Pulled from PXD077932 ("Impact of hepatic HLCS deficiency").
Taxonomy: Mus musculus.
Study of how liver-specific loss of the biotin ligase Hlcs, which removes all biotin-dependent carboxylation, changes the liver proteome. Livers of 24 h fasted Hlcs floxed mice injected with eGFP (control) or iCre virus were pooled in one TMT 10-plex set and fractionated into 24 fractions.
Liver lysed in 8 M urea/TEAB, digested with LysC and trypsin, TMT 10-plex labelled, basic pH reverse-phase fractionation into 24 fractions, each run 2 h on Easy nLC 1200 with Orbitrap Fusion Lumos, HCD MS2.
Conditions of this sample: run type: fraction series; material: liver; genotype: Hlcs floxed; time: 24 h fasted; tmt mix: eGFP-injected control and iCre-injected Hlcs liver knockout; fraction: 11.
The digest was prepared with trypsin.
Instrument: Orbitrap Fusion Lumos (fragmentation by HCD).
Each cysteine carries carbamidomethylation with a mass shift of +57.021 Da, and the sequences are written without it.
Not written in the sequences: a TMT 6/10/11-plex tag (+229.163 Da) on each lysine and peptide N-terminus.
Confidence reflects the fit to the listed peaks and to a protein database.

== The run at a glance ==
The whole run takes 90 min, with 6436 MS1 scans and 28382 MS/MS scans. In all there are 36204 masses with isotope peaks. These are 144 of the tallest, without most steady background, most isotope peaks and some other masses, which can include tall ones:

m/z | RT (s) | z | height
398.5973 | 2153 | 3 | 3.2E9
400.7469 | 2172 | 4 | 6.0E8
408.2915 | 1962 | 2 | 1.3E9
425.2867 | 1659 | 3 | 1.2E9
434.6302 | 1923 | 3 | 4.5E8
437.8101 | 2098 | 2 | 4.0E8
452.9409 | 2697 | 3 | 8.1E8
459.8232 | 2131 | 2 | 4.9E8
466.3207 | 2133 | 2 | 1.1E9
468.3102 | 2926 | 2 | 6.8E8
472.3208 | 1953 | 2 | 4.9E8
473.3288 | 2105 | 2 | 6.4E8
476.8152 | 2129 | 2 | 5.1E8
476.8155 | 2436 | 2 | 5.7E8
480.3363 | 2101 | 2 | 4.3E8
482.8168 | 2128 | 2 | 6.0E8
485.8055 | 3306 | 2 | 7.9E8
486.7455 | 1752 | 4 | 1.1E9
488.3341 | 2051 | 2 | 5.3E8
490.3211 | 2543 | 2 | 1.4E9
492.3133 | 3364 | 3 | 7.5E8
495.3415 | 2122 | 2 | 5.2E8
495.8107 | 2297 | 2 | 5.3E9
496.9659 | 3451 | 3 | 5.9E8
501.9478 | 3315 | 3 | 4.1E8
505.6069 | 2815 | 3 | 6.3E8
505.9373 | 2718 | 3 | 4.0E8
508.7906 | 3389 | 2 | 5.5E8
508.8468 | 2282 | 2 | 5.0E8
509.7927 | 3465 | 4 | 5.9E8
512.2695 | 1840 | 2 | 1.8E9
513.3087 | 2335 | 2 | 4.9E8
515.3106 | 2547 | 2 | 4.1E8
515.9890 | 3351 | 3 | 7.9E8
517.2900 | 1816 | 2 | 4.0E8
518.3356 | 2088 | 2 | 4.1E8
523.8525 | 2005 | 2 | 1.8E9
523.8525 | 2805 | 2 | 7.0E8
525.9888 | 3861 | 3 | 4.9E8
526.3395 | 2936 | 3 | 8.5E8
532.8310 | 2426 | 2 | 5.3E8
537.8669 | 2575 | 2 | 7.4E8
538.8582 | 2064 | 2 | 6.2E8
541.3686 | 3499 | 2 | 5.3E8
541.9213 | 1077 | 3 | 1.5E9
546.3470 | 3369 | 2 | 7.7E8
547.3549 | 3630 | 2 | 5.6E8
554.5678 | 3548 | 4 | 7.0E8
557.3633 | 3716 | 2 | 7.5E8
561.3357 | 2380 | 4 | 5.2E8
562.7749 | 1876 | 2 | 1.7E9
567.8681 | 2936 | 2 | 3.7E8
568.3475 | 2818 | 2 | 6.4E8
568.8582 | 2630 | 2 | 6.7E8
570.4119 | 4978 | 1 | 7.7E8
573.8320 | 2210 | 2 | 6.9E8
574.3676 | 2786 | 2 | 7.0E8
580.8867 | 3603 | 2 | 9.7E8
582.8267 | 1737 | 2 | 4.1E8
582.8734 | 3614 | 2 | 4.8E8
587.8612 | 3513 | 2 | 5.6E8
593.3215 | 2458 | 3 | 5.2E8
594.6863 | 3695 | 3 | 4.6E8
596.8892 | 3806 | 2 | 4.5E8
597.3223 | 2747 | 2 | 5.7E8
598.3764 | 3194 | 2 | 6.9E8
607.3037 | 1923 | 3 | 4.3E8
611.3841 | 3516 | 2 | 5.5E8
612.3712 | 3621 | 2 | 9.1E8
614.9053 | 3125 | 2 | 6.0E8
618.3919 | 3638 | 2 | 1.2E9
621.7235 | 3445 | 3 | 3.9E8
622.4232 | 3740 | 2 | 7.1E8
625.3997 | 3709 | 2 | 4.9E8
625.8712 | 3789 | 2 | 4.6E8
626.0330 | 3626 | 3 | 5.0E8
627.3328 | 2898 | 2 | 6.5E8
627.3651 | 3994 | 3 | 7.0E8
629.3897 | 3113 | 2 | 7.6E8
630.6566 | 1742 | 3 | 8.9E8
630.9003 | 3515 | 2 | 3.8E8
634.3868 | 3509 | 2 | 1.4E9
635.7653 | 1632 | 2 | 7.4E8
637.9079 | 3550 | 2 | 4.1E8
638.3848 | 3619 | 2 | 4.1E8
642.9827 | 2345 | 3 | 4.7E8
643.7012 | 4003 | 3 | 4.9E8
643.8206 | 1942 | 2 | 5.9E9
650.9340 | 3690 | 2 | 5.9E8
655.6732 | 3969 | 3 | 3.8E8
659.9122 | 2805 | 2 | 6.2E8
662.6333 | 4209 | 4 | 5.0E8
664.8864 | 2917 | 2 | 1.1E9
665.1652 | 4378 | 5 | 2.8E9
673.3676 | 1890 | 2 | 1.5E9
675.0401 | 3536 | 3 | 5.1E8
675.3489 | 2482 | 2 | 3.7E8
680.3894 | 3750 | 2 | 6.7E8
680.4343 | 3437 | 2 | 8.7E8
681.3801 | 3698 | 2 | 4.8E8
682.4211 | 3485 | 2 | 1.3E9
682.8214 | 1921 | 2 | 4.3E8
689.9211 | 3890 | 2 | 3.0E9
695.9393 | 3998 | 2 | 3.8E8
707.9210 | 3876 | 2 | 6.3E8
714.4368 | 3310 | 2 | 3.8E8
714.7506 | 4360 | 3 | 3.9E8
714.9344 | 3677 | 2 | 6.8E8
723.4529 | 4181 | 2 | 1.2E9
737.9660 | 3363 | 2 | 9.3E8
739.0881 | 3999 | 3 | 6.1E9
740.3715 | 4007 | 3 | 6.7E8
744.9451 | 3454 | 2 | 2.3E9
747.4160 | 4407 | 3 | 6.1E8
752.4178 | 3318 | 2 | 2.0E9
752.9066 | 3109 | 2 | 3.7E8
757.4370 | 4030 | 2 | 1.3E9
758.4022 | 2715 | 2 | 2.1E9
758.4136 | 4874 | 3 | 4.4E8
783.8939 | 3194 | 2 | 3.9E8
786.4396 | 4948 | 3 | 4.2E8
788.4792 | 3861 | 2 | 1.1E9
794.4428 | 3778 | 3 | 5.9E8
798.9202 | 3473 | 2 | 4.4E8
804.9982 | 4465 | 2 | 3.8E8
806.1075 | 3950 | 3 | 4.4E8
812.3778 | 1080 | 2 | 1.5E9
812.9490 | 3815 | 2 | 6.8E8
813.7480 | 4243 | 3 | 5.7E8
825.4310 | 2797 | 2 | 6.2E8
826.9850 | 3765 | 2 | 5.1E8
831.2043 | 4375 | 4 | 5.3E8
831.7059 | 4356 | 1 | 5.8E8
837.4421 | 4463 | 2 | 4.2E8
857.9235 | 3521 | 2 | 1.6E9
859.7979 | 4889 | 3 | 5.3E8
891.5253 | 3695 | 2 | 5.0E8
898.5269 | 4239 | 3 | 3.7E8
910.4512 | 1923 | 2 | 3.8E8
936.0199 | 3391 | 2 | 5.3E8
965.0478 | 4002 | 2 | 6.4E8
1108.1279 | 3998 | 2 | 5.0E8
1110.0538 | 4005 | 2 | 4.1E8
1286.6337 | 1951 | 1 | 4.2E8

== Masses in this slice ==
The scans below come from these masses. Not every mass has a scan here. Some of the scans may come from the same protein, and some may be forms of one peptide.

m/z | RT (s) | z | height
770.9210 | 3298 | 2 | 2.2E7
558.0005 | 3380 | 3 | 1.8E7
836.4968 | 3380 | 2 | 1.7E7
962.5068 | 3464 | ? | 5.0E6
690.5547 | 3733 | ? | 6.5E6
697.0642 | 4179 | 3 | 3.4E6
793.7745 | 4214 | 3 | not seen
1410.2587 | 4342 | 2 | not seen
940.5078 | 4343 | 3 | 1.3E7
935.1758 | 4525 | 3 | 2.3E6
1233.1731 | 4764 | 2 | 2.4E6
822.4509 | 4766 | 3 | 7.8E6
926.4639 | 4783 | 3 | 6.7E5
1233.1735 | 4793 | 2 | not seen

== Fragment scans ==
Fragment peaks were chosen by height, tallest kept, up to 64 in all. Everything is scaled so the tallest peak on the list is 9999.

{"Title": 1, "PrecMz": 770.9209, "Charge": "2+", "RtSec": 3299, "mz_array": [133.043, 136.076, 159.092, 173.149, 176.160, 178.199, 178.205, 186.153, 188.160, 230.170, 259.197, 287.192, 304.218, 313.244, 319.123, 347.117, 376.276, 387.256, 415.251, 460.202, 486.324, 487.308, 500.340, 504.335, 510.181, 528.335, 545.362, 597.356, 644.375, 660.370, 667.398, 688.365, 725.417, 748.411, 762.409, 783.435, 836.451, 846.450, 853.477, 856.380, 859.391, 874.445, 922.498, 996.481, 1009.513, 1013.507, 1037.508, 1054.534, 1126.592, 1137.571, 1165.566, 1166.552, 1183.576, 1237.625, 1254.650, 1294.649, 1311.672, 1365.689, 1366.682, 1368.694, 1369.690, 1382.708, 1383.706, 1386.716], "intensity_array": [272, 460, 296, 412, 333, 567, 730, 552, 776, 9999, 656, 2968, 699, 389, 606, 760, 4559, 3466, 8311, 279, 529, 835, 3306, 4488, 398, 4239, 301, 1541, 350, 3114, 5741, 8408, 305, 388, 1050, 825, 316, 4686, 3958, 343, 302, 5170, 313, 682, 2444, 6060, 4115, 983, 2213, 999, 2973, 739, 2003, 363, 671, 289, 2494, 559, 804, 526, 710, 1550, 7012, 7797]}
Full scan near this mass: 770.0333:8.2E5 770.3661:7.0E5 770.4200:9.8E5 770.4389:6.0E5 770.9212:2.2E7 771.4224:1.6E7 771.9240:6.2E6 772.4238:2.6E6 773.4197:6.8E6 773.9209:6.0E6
What each peak is: 133.04 immonium C(cam) | 136.08 immonium Y | 159.09 immonium W | 230.17 intact tag | 259.20 a1 | 287.19 b1 | 319.12 CW-CO internal | 347.12 CW internal | 376.28 y1 | 387.26 a2 | 415.25 b2 | 460.20 ICW internal | 486.32 y2-H2O | 487.31 y2-NH3 | 500.34 a3 | 504.34 y2 | 510.18 CWY internal | 528.34 b3 | 660.37 a4 | 667.40 y3 | 688.37 b4 | 762.41 precursor-NH3²⁺ | 836.45 y4-NH3 | 846.45 a5 | 853.48 y4 | 874.45 b5 | 996.48 y5-NH3 | 1009.51 a6 | 1013.51 y5 | 1037.51 b6 | 1126.59 y6 | 1137.57 a7 | 1165.57 b7 | 1237.63 y7-NH3 | 1254.65 y7
ID: GQICWYQK
Confidence in the match: secure
From: Farnesyl pyrophosphate synthase (Fdps, Q920E5)

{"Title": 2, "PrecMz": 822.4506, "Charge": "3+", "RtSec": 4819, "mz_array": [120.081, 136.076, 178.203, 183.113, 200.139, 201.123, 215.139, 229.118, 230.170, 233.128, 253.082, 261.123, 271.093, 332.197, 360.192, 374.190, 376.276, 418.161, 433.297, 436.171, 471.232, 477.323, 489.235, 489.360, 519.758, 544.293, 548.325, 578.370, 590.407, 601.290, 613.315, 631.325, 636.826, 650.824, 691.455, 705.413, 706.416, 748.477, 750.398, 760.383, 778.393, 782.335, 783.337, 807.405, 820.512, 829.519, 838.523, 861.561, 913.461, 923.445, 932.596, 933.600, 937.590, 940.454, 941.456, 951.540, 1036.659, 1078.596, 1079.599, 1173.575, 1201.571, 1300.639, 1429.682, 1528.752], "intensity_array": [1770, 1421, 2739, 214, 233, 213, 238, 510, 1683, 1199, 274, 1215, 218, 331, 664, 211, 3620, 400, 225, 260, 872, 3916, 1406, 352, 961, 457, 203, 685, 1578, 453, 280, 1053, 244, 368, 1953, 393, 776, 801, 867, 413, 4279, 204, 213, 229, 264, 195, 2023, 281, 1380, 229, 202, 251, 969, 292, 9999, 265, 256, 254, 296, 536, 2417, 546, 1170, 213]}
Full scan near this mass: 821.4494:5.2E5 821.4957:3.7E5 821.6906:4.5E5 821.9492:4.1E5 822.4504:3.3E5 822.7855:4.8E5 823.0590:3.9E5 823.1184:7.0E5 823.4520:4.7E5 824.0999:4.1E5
What each peak is: 120.08 immonium F | 136.08 immonium Y | 201.12 VE-CO internal | 215.14 TI internal | 229.12 VE internal | 230.17 intact tag | 233.13 YP-CO internal | 261.12 YP internal | 360.19 PYV internal | 376.28 y1 | 477.32 y2 | 489.24 PYVE internal | 544.29 b3 | 590.41 y3 | 613.32 b4-H2O | 631.33 b4 | 691.46 y4 | 705.41 y10-H2O²⁺ | 750.40 a5 | 760.38 b5-H2O | 778.39 b5 | 820.51 y5-H2O | 838.52 y5 | 913.46 a6 | 923.45 b6-H2O | 937.59 y6 | 941.46 b6 | 1036.66 y7 | 1173.58 a8 | 1201.57 b8 | 1300.64 b9 | 1429.68 b10 | 1528.75 b11
ID: GQESFYPYVEVVFTITK
Confidence in the match: secure
From: 5-hydroxyisourate hydrolase (Urah, Q9CRB3)

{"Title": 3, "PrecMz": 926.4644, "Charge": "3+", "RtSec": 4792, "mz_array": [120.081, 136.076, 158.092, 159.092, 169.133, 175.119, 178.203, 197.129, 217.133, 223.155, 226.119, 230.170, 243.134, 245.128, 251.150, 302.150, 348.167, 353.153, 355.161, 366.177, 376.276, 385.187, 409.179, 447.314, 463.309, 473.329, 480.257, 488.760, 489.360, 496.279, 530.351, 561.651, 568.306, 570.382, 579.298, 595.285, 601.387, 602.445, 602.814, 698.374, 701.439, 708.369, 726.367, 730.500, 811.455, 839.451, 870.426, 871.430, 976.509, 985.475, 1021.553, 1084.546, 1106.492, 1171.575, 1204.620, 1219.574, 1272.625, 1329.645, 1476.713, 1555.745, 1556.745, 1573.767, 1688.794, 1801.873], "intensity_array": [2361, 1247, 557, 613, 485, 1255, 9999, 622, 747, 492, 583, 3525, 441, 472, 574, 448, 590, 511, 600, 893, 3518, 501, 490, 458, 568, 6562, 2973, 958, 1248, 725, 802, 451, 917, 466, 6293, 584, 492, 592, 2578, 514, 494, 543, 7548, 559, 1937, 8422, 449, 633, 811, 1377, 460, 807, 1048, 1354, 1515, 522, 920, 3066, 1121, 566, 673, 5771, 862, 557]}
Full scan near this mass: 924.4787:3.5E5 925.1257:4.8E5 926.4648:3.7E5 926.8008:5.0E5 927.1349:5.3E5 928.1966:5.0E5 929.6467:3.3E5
What each peak is: 120.08 immonium F | 136.08 immonium Y | 158.09 y1-NH3 | 175.12 y1 | 217.13 PF-CO internal | 223.16 IH-CO internal | 230.17 intact tag | 245.13 PF internal | 251.15 IH internal | 302.15 PFG internal | 366.18 HLD internal | 480.26 y4 | 488.76 b6²⁺ | 579.30 b3 | 595.29 y5 | 602.81 b8²⁺ | 698.37 a4 | 708.37 y6 | 726.37 b4 | 811.46 a5 | 839.45 b5 | 871.43 y7 | 976.51 b6 | 985.48 y8 | 1084.55 y9 | 1171.58 y10 | 1204.62 b8 | 1272.63 y11 | 1329.65 y12 | 1476.71 y13 | 1555.75 y14-H2O | 1556.75 y14-NH3 | 1573.77 y14 | 1688.79 y15 | 1801.87 y16
ID: SFDFIHLDPFGTSVNYLDSAFR
Confidence in the match: secure
From: tRNA (guanine(27)-N(2))-dimethyltransferase (Trmt1l, A2RSY6)

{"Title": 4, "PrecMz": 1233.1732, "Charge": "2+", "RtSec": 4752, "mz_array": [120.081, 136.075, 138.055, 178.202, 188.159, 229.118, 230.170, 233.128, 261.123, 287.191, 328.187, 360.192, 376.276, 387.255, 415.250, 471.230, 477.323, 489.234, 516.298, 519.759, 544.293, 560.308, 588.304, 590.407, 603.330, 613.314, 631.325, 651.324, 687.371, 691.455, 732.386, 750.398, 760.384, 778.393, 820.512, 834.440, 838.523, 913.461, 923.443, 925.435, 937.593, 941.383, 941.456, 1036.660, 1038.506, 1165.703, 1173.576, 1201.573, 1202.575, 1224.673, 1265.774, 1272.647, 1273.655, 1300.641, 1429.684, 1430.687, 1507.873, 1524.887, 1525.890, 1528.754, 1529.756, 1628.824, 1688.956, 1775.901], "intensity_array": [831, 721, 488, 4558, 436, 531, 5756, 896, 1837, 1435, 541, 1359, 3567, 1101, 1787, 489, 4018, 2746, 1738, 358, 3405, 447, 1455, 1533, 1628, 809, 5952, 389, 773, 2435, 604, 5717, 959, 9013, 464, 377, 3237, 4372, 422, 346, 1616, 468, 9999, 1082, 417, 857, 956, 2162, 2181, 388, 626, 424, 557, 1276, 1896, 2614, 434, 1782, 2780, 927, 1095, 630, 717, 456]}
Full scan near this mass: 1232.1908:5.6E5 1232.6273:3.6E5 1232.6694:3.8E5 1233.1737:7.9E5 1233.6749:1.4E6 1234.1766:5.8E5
Same neutral mass as scan 2, at another charge. Recurring here: scan 2's b11, y1, y2, y3, y4, y5, y6 and y7.
What each peak is: 120.08 immonium F | 136.08 immonium Y | 229.12 VE internal | 230.17 intact tag | 233.13 YP-CO internal | 261.12 YP internal | 287.19 b1 | 328.19 VEV internal | 360.19 PYV internal | 376.28 y1 | 387.26 a2 | 415.25 b2 | 477.32 y2 | 489.23 PYVE internal | 516.30 a3 | 544.29 b3 | 588.30 PYVEV internal | 590.41 y3 | 603.33 a4 | 613.31 b4-H2O | 631.33 b4 | 687.37 PYVEVV internal | 691.46 y4 | 750.40 a5 | 760.38 b5-H2O | 778.39 b5 | 820.51 y5-H2O | 838.52 y5 | 913.46 a6 | 923.44 b6-H2O | 937.59 y6 | 941.46 b6 | 1036.66 y7 | 1038.51 b7 | 1165.70 y8 | 1173.58 a8 | 1201.57 b8 | 1202.58 b8 iso1 | 1272.65 a9 | 1273.66 a9 iso1 | 1300.64 b9 | 1429.68 b10 | 1430.69 b10 iso1 | 1507.87 y11-NH3 | 1524.89 y11 | 1525.89 y11 iso1 | 1528.75 b11 | 1529.76 b11 iso1
ID: GQESFYPYVEVVFTITK
Confidence in the match: secure
From: 5-hydroxyisourate hydrolase (Urah, Q9CRB3)

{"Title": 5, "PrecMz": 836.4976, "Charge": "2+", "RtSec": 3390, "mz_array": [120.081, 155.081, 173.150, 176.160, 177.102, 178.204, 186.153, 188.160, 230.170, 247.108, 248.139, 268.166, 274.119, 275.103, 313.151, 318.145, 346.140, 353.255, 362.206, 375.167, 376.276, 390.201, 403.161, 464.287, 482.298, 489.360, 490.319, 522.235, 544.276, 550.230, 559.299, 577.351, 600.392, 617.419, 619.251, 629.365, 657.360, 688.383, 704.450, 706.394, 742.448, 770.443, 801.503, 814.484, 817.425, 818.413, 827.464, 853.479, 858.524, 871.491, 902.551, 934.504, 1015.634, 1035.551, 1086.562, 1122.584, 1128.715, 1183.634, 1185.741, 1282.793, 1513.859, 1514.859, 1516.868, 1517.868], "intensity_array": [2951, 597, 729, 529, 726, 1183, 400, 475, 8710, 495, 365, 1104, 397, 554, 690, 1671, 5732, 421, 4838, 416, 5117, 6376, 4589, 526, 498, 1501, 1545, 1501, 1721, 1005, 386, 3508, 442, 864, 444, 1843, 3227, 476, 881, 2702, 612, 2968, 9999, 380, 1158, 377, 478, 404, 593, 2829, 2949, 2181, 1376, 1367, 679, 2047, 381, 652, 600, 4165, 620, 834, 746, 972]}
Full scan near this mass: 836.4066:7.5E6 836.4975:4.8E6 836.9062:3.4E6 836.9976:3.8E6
What each peak is: 155.08 PG internal | 230.17 intact tag | 268.17 PGL internal | 313.15 PSQ internal | 362.21 a1 | 376.28 y1 | 390.20 b1 | 482.30 PGLLT internal | 489.36 y2 | 544.28 b3 | 600.39 y3-NH3 | 617.42 y3 | 629.37 a4 | 657.36 b4 | 704.45 y4 | 742.45 a5 | 770.44 b5 | 801.50 y5 | 853.48 b6-H2O | 871.49 b6 | 902.55 y6 | 1015.63 y7 | 1128.72 y8 | 1183.63 b9 | 1185.74 y9 | 1282.79 y10
ID: CPGLLTPSQIK
Confidence in the match: secure
From: 5-hydroxyisourate hydrolase (Urah, Q9CRB3)

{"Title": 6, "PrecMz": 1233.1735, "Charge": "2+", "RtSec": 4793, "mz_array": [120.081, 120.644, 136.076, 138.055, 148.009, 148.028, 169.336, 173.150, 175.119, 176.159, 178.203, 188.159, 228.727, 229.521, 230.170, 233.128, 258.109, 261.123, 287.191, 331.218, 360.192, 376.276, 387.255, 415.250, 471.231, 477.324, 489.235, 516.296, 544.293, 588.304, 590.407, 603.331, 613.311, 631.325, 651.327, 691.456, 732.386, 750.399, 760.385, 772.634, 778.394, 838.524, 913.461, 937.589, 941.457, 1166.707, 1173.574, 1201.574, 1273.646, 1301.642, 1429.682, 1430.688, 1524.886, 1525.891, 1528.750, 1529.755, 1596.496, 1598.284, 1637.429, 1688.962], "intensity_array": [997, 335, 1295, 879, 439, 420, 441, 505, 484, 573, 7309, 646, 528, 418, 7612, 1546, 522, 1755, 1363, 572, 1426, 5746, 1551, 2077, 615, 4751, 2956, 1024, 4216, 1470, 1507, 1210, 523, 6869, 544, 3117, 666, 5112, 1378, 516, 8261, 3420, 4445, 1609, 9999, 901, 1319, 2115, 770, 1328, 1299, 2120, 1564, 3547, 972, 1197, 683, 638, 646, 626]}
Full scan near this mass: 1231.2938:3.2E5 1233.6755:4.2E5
Same precursor as scan 4. The peaks in common include that scan's b11, y1, y2, y3, y4, y5, y6 and y11.
What each peak is: 120.08 immonium F | 136.08 immonium Y | 230.17 intact tag | 233.13 YP-CO internal | 258.11 QE internal | 261.12 YP internal | 287.19 b1 | 360.19 PYV internal | 376.28 y1 | 387.26 a2 | 415.25 b2 | 477.32 y2 | 489.24 PYVE internal | 516.30 a3 | 544.29 b3 | 588.30 PYVEV internal | 590.41 y3 | 603.33 a4 | 613.31 b4-H2O | 631.33 b4 | 691.46 y4 | 750.40 a5 | 760.39 b5-H2O | 778.39 b5 | 838.52 y5 | 913.46 a6 | 937.59 y6 | 941.46 b6 | 1173.57 a8 | 1201.57 b8 | 1429.68 b10 | 1430.69 b10 iso1 | 1524.89 y11 | 1528.75 b11 | 1529.76 b11 iso1
ID: GQESFYPYVEVVFTITK
Confidence in the match: secure
From: 5-hydroxyisourate hydrolase (Urah, Q9CRB3)

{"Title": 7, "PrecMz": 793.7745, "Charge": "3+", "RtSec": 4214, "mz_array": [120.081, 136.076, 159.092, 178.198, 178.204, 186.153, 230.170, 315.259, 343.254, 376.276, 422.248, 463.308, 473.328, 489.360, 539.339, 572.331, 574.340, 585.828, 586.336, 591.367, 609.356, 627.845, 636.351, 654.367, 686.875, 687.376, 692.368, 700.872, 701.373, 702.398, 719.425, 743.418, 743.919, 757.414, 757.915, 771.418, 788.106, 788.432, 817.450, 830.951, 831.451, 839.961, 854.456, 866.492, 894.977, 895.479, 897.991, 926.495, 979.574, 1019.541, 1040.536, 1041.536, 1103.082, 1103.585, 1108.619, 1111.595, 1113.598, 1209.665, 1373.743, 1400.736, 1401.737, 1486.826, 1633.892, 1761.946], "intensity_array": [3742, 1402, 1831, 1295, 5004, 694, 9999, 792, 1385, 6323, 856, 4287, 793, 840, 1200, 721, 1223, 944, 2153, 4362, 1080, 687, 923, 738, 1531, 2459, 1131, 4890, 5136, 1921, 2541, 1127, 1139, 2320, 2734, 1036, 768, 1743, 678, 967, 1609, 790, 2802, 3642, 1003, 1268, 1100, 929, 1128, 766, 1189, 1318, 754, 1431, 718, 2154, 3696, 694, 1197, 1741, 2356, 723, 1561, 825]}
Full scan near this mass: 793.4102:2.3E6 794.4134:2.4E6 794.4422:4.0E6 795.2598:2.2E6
What each peak is: 120.08 immonium F | 159.09 immonium W | 230.17 intact tag | 315.26 a1 | 343.25 b1 | 376.28 y1 | 463.31 y2 | 574.34 y3-NH3 | 585.83 b7²⁺ | 586.34 b3 | 591.37 y3 | 636.35 b8²⁺ | 700.87 b9²⁺ | 701.37 b9²⁺ iso1 | 702.40 y4-NH3 | 719.43 y4 | 757.41 b10²⁺ | 757.92 b10²⁺ iso1 | 788.11 precursor-NH3³⁺ | 830.95 b11²⁺ | 831.45 b11²⁺ iso1 | 854.46 b5-NH3 | 866.49 y5 | 894.98 b12²⁺ | 895.48 b12²⁺ iso1 | 979.57 y6 | 1040.54 b6-NH3 | 1041.54 b6-NH3 iso1 | 1108.62 y7 | 1209.67 y8 | 1400.74 b9 | 1401.74 b9 iso1
ID: LQDREWLTELFQQSK
Confidence in the match: secure
From: Eukaryotic translation initiation factor 4 gamma 2 (Eif4g2, Q62448)

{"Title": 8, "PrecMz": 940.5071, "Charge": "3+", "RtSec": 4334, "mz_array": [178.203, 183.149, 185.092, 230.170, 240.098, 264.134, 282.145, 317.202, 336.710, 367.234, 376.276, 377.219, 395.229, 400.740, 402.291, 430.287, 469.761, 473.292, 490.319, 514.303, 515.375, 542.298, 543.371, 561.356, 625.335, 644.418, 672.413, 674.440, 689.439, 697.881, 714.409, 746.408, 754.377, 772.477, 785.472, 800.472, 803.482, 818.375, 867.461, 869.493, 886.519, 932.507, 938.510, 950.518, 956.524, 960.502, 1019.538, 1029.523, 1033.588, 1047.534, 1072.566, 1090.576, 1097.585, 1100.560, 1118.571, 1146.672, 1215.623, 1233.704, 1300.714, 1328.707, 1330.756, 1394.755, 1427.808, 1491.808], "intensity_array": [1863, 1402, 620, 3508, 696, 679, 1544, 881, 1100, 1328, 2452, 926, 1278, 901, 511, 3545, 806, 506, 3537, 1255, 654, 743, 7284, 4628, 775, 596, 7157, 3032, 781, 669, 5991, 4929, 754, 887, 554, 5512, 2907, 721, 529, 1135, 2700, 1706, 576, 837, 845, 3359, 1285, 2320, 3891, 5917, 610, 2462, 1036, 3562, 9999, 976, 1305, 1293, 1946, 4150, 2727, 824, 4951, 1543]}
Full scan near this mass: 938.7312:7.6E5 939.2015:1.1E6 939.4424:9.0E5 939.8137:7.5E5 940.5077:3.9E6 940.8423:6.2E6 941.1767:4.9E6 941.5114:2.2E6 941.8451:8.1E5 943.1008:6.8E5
What each peak is: 185.09 PS internal | 230.17 intact tag | 264.13 PPS-H2O internal | 282.15 PPS internal | 317.20 b1 | 376.28 y1 | 395.23 LPPS internal | 402.29 a2 | 430.29 b2 | 473.29 y2-NH3 | 490.32 y2 | 515.38 a3 | 542.30 PPSIF internal | 543.37 b3 | 561.36 y3 | 644.42 a4 | 672.41 b4 | 674.44 y4 | 697.88 y10²⁺ | 714.41 y11-CH4SO²⁺ | 746.41 y11²⁺ | 772.48 a5 | 785.47 y5-H2O | 800.47 b5 | 803.48 y5 | 886.52 y6-CH4SO | 932.51 y6-H2O | 950.52 y6 | 960.50 b6 | 1019.54 a7 | 1029.52 b7-H2O | 1033.59 y7-CH4SO | 1047.53 b7 | 1090.58 a8 | 1097.59 y7 | 1100.56 b8-H2O | 1118.57 b8 | 1146.67 y8-CH4SO | 1215.62 b9 | 1233.70 y9-CH4SO | 1300.71 a10 | 1328.71 b10 | 1330.76 y10-CH4SO | 1394.76 y10 | 1427.81 y11-CH4SO | 1491.81 y11
ID: SLIEQCSAPLPPSIFM[Oxidation]ELANK
Confidence in the match: secure
From: Farnesyl pyrophosphate synthase (Fdps, Q920E5)

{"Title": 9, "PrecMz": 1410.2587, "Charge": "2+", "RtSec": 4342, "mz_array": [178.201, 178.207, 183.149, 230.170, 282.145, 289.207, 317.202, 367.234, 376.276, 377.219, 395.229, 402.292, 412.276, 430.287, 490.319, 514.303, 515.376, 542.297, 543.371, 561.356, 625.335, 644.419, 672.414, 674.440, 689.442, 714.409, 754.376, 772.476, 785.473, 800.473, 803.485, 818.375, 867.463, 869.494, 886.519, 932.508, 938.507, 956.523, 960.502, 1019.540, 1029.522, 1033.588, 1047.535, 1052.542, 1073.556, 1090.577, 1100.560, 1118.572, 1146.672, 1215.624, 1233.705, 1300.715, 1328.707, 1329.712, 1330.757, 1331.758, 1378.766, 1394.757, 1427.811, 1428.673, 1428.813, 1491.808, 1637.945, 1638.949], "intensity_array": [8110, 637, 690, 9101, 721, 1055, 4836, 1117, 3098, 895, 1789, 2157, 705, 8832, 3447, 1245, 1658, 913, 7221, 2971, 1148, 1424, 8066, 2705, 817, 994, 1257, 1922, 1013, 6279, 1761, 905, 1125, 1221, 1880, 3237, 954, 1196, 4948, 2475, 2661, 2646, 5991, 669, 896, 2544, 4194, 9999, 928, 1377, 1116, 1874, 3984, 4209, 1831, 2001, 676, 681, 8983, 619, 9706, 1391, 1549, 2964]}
The same neutral mass as scan 8, at another charge and at about the same time. Recurring here: that scan's b10, y1, y2, y3, y4, y5, y10 and y11.
What each peak is: 230.17 intact tag | 282.15 PPS internal | 289.21 a1 | 317.20 b1 | 376.28 y1 | 395.23 LPPS internal | 402.29 a2 | 412.28 b2-H2O | 430.29 b2 | 490.32 y2 | 515.38 a3 | 542.30 PPSIF internal | 543.37 b3 | 561.36 y3 | 644.42 a4 | 672.41 b4 | 674.44 y4 | 772.48 a5 | 785.47 y5-H2O | 800.47 b5 | 803.49 y5 | 886.52 y6-CH4SO | 932.51 y6-H2O | 960.50 b6 | 1019.54 a7 | 1029.52 b7-H2O | 1033.59 y7-CH4SO | 1047.54 b7 | 1090.58 a8 | 1100.56 b8-H2O | 1118.57 b8 | 1146.67 y8-CH4SO | 1215.62 b9 | 1233.71 y9-CH4SO | 1300.72 a10 | 1328.71 b10 | 1329.71 b10 iso1 | 1330.76 y10-CH4SO | 1331.76 y10-CH4SO iso1 | 1394.76 y10 | 1427.81 y11-CH4SO | 1428.81 y11-CH4SO iso1 | 1491.81 y11 | 1637.95 y13-CH4SO | 1638.95 y13-CH4SO iso1
ID: SLIEQCSAPLPPSIFM[Oxidation]ELANK
Confidence in the match: secure
From: Farnesyl pyrophosphate synthase (Fdps, Q920E5)

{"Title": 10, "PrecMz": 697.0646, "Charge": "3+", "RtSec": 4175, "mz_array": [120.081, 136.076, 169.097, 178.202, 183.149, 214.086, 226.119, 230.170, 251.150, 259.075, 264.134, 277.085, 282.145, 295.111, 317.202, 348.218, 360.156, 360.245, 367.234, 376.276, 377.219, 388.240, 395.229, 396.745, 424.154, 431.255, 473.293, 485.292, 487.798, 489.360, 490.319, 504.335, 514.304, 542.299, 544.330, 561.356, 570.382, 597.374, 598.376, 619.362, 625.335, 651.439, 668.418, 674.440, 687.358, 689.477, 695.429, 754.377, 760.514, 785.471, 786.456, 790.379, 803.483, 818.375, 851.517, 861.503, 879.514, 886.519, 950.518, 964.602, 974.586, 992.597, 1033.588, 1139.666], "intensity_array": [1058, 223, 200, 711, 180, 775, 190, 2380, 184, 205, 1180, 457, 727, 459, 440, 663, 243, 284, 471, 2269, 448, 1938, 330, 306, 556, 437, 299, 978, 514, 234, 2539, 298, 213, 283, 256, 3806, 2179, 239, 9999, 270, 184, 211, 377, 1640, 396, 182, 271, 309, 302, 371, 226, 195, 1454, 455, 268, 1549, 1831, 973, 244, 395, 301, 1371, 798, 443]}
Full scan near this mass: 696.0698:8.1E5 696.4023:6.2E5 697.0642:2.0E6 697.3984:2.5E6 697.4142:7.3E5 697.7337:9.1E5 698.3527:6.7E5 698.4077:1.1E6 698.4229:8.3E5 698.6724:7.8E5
Compared with scan 8, this peptide measures about 730.33 Da lighter. Recurring here: that scan's b1, y1, y2, y3, y4, y5 and y6. Moved by the same mass: scan 8's b8 to 388.24 (b2 here), b9 to 485.29 (b3 here), b10 to 598.38 (b4 here).
What each peak is: 120.08 immonium F | 169.10 AP internal | 230.17 intact tag | 259.08 M[Oxidation]E-H2O internal | 264.13 PPS-H2O internal | 277.09 M[Oxidation]E internal | 282.15 PPS internal | 295.11 FM[Oxidation] internal | 317.20 b1 | 360.25 a2 | 376.28 y1 | 388.24 b2 | 395.23 LPPS internal | 424.15 FM[Oxidation]E internal | 473.29 y2-NH3 | 485.29 b3 | 490.32 y2 | 542.30 PPSIF internal | 544.33 y3-NH3 | 561.36 y3 | 570.38 a4 | 598.38 b4 | 674.44 y4 | 695.43 b5 | 785.47 y5-H2O | 786.46 y5-NH3 | 803.48 y5 | 851.52 a7 | 861.50 b7-H2O | 879.51 b7 | 886.52 y6-CH4SO | 950.52 y6 | 964.60 a8 | 974.59 b8-H2O | 992.60 b8 | 1033.59 y7-CH4SO | 1139.67 b9
ID: SAPLPPSIFM[Oxidation]ELANK
Confidence in the match: secure
From: Farnesyl pyrophosphate synthase (Fdps, Q920E5)

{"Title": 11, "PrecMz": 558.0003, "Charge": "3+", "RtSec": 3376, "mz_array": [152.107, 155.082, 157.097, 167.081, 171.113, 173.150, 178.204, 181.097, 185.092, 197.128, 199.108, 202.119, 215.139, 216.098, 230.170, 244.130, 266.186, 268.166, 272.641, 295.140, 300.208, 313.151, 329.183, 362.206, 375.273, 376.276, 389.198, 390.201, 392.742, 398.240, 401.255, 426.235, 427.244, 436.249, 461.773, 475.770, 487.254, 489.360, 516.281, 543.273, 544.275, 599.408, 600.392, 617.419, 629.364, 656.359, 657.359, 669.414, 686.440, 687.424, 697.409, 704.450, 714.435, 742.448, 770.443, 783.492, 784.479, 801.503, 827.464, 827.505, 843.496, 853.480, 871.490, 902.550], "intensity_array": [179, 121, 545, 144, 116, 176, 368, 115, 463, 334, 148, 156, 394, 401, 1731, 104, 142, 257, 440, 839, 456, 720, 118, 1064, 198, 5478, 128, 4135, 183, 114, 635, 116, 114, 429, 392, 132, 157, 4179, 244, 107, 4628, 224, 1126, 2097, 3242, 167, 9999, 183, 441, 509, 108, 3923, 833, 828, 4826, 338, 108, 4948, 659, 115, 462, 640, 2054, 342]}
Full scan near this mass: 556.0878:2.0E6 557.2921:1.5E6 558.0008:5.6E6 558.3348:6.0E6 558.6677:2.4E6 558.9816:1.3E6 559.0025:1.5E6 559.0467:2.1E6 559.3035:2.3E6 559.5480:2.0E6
Same neutral mass as scan 5, in a different charge state and at about the same time. The peaks in common include that scan's b5, b6, y1, y2, y3, y4, y5 and y6.
What each peak is: 155.08 PG internal | 157.10 PS-CO internal | 167.08 PS-H2O internal | 171.11 GL internal | 181.10 TP-H2O internal | 185.09 PS internal | 197.13 LT-H2O internal | 199.11 TP internal | 215.14 LT internal | 216.10 SQ internal | 230.17 intact tag | 268.17 PGL internal | 295.14 PSQ-H2O internal | 313.15 PSQ internal | 329.18 SQI internal | 362.21 a1 | 376.28 y1 | 390.20 b1 | 392.74 y5-NH3²⁺ | 401.26 y5²⁺ | 426.24 PSQI internal | 487.25 b2 | 489.36 y2 | 516.28 a3 | 544.28 b3 | 599.41 y3-H2O | 600.39 y3-NH3 | 617.42 y3 | 629.36 a4 | 657.36 b4 | 686.44 y4-H2O | 687.42 y4-NH3 | 704.45 y4 | 742.45 a5 | 770.44 b5 | 783.49 y5-H2O | 784.48 y5-NH3 | 801.50 y5 | 843.50 a6 | 853.48 b6-H2O | 871.49 b6 | 902.55 y6
ID: CPGLLTPSQIK
Confidence in the match: secure
From: 5-hydroxyisourate hydrolase (Urah, Q9CRB3)

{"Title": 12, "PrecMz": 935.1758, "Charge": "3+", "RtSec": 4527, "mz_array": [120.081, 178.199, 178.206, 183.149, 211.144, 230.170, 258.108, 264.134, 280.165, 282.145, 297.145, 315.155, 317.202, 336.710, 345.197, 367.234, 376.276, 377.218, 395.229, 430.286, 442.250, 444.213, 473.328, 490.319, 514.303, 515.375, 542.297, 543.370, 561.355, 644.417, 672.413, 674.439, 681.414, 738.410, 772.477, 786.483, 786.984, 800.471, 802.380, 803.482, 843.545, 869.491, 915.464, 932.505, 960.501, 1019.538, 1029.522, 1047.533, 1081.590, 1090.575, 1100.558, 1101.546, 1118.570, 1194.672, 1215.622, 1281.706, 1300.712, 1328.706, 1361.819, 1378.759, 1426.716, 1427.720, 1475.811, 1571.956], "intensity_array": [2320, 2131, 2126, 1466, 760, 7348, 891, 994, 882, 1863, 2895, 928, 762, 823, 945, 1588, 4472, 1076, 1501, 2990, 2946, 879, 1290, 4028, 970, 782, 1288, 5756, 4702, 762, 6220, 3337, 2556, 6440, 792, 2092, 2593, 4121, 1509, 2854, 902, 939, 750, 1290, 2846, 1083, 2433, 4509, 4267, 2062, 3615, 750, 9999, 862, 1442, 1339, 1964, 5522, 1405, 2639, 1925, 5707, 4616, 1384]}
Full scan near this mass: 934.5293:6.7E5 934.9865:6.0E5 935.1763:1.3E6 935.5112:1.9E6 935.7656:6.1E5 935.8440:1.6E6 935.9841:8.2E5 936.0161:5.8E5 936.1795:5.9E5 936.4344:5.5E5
Compared with scan 8, the neutral mass is about 15.99 Da lighter. Shared peaks include that scan's b8, b9, b10, y1, y2, y3, y4 and y5. Shifted by that mass, divided by the ion's charge: scan 8's y7 to 1081.59, y10 to 1378.76, y11 to 1475.81, y11²⁺ to 738.41.
What each peak is: 120.08 immonium F | 183.15 PL-CO internal | 211.14 PL internal | 230.17 intact tag | 258.11 EQ internal | 264.13 PPS-H2O internal | 282.15 PPS internal | 317.20 b1 | 376.28 y1 | 395.23 LPPS internal | 430.29 b2 | 490.32 y2 | 515.38 a3 | 542.30 PPSIF internal | 543.37 b3 | 561.36 y3 | 644.42 a4 | 672.41 b4 | 674.44 y4 | 738.41 y11²⁺ | 772.48 a5 | 800.47 b5 | 803.48 y5 | 932.51 a6 | 960.50 b6 | 1019.54 a7 | 1029.52 b7-H2O | 1047.53 b7 | 1081.59 y7 | 1090.58 a8 | 1100.56 b8-H2O | 1101.55 b8-NH3 | 1118.57 b8 | 1194.67 y8 | 1215.62 b9 | 1281.71 y9 | 1300.71 a10 | 1328.71 b10 | 1378.76 y10 | 1475.81 y11
ID: SLIEQCSAPLPPSIFMELANK
Confidence in the match: secure
From: Farnesyl pyrophosphate synthase (Fdps, Q920E5)

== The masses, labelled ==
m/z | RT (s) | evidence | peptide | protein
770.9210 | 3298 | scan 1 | GQICWYQK | Fdps
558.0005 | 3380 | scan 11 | CPGLLTPSQIK | Urah
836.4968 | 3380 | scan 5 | CPGLLTPSQIK | Urah
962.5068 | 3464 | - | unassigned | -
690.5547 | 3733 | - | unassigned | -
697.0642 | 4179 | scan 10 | SAPLPPSIFM[Oxidation]ELANK | Fdps
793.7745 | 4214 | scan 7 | LQDREWLTELFQQSK | Eif4g2
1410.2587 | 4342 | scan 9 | SLIEQCSAPLPPSIFM[Oxidation]ELANK | Fdps
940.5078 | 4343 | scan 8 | SLIEQCSAPLPPSIFM[Oxidation]ELANK | Fdps
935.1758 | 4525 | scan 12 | SLIEQCSAPLPPSIFMELANK | Fdps
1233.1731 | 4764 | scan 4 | GQESFYPYVEVVFTITK | Urah
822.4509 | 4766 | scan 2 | GQESFYPYVEVVFTITK | Urah
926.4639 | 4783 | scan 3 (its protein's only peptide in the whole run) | SFDFIHLDPFGTSVNYLDSAFR | Trmt1l (rests on one peptide)
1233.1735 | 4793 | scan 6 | GQESFYPYVEVVFTITK | Urah

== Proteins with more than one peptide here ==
- Scans 1, 8, 9, 10 and 12: 3 peptides of Farnesyl pyrophosphate synthase (Fdps, Q920E5). These scans cover residues 114-121 and 327-347 of its 353 residues.
- Scans 2, 4, 5, 6 and 11: 2 peptides of 5-hydroxyisourate hydrolase (Urah, Q9CRB3). These scans cover residues 52-62 and 80-96 of its 118 residues.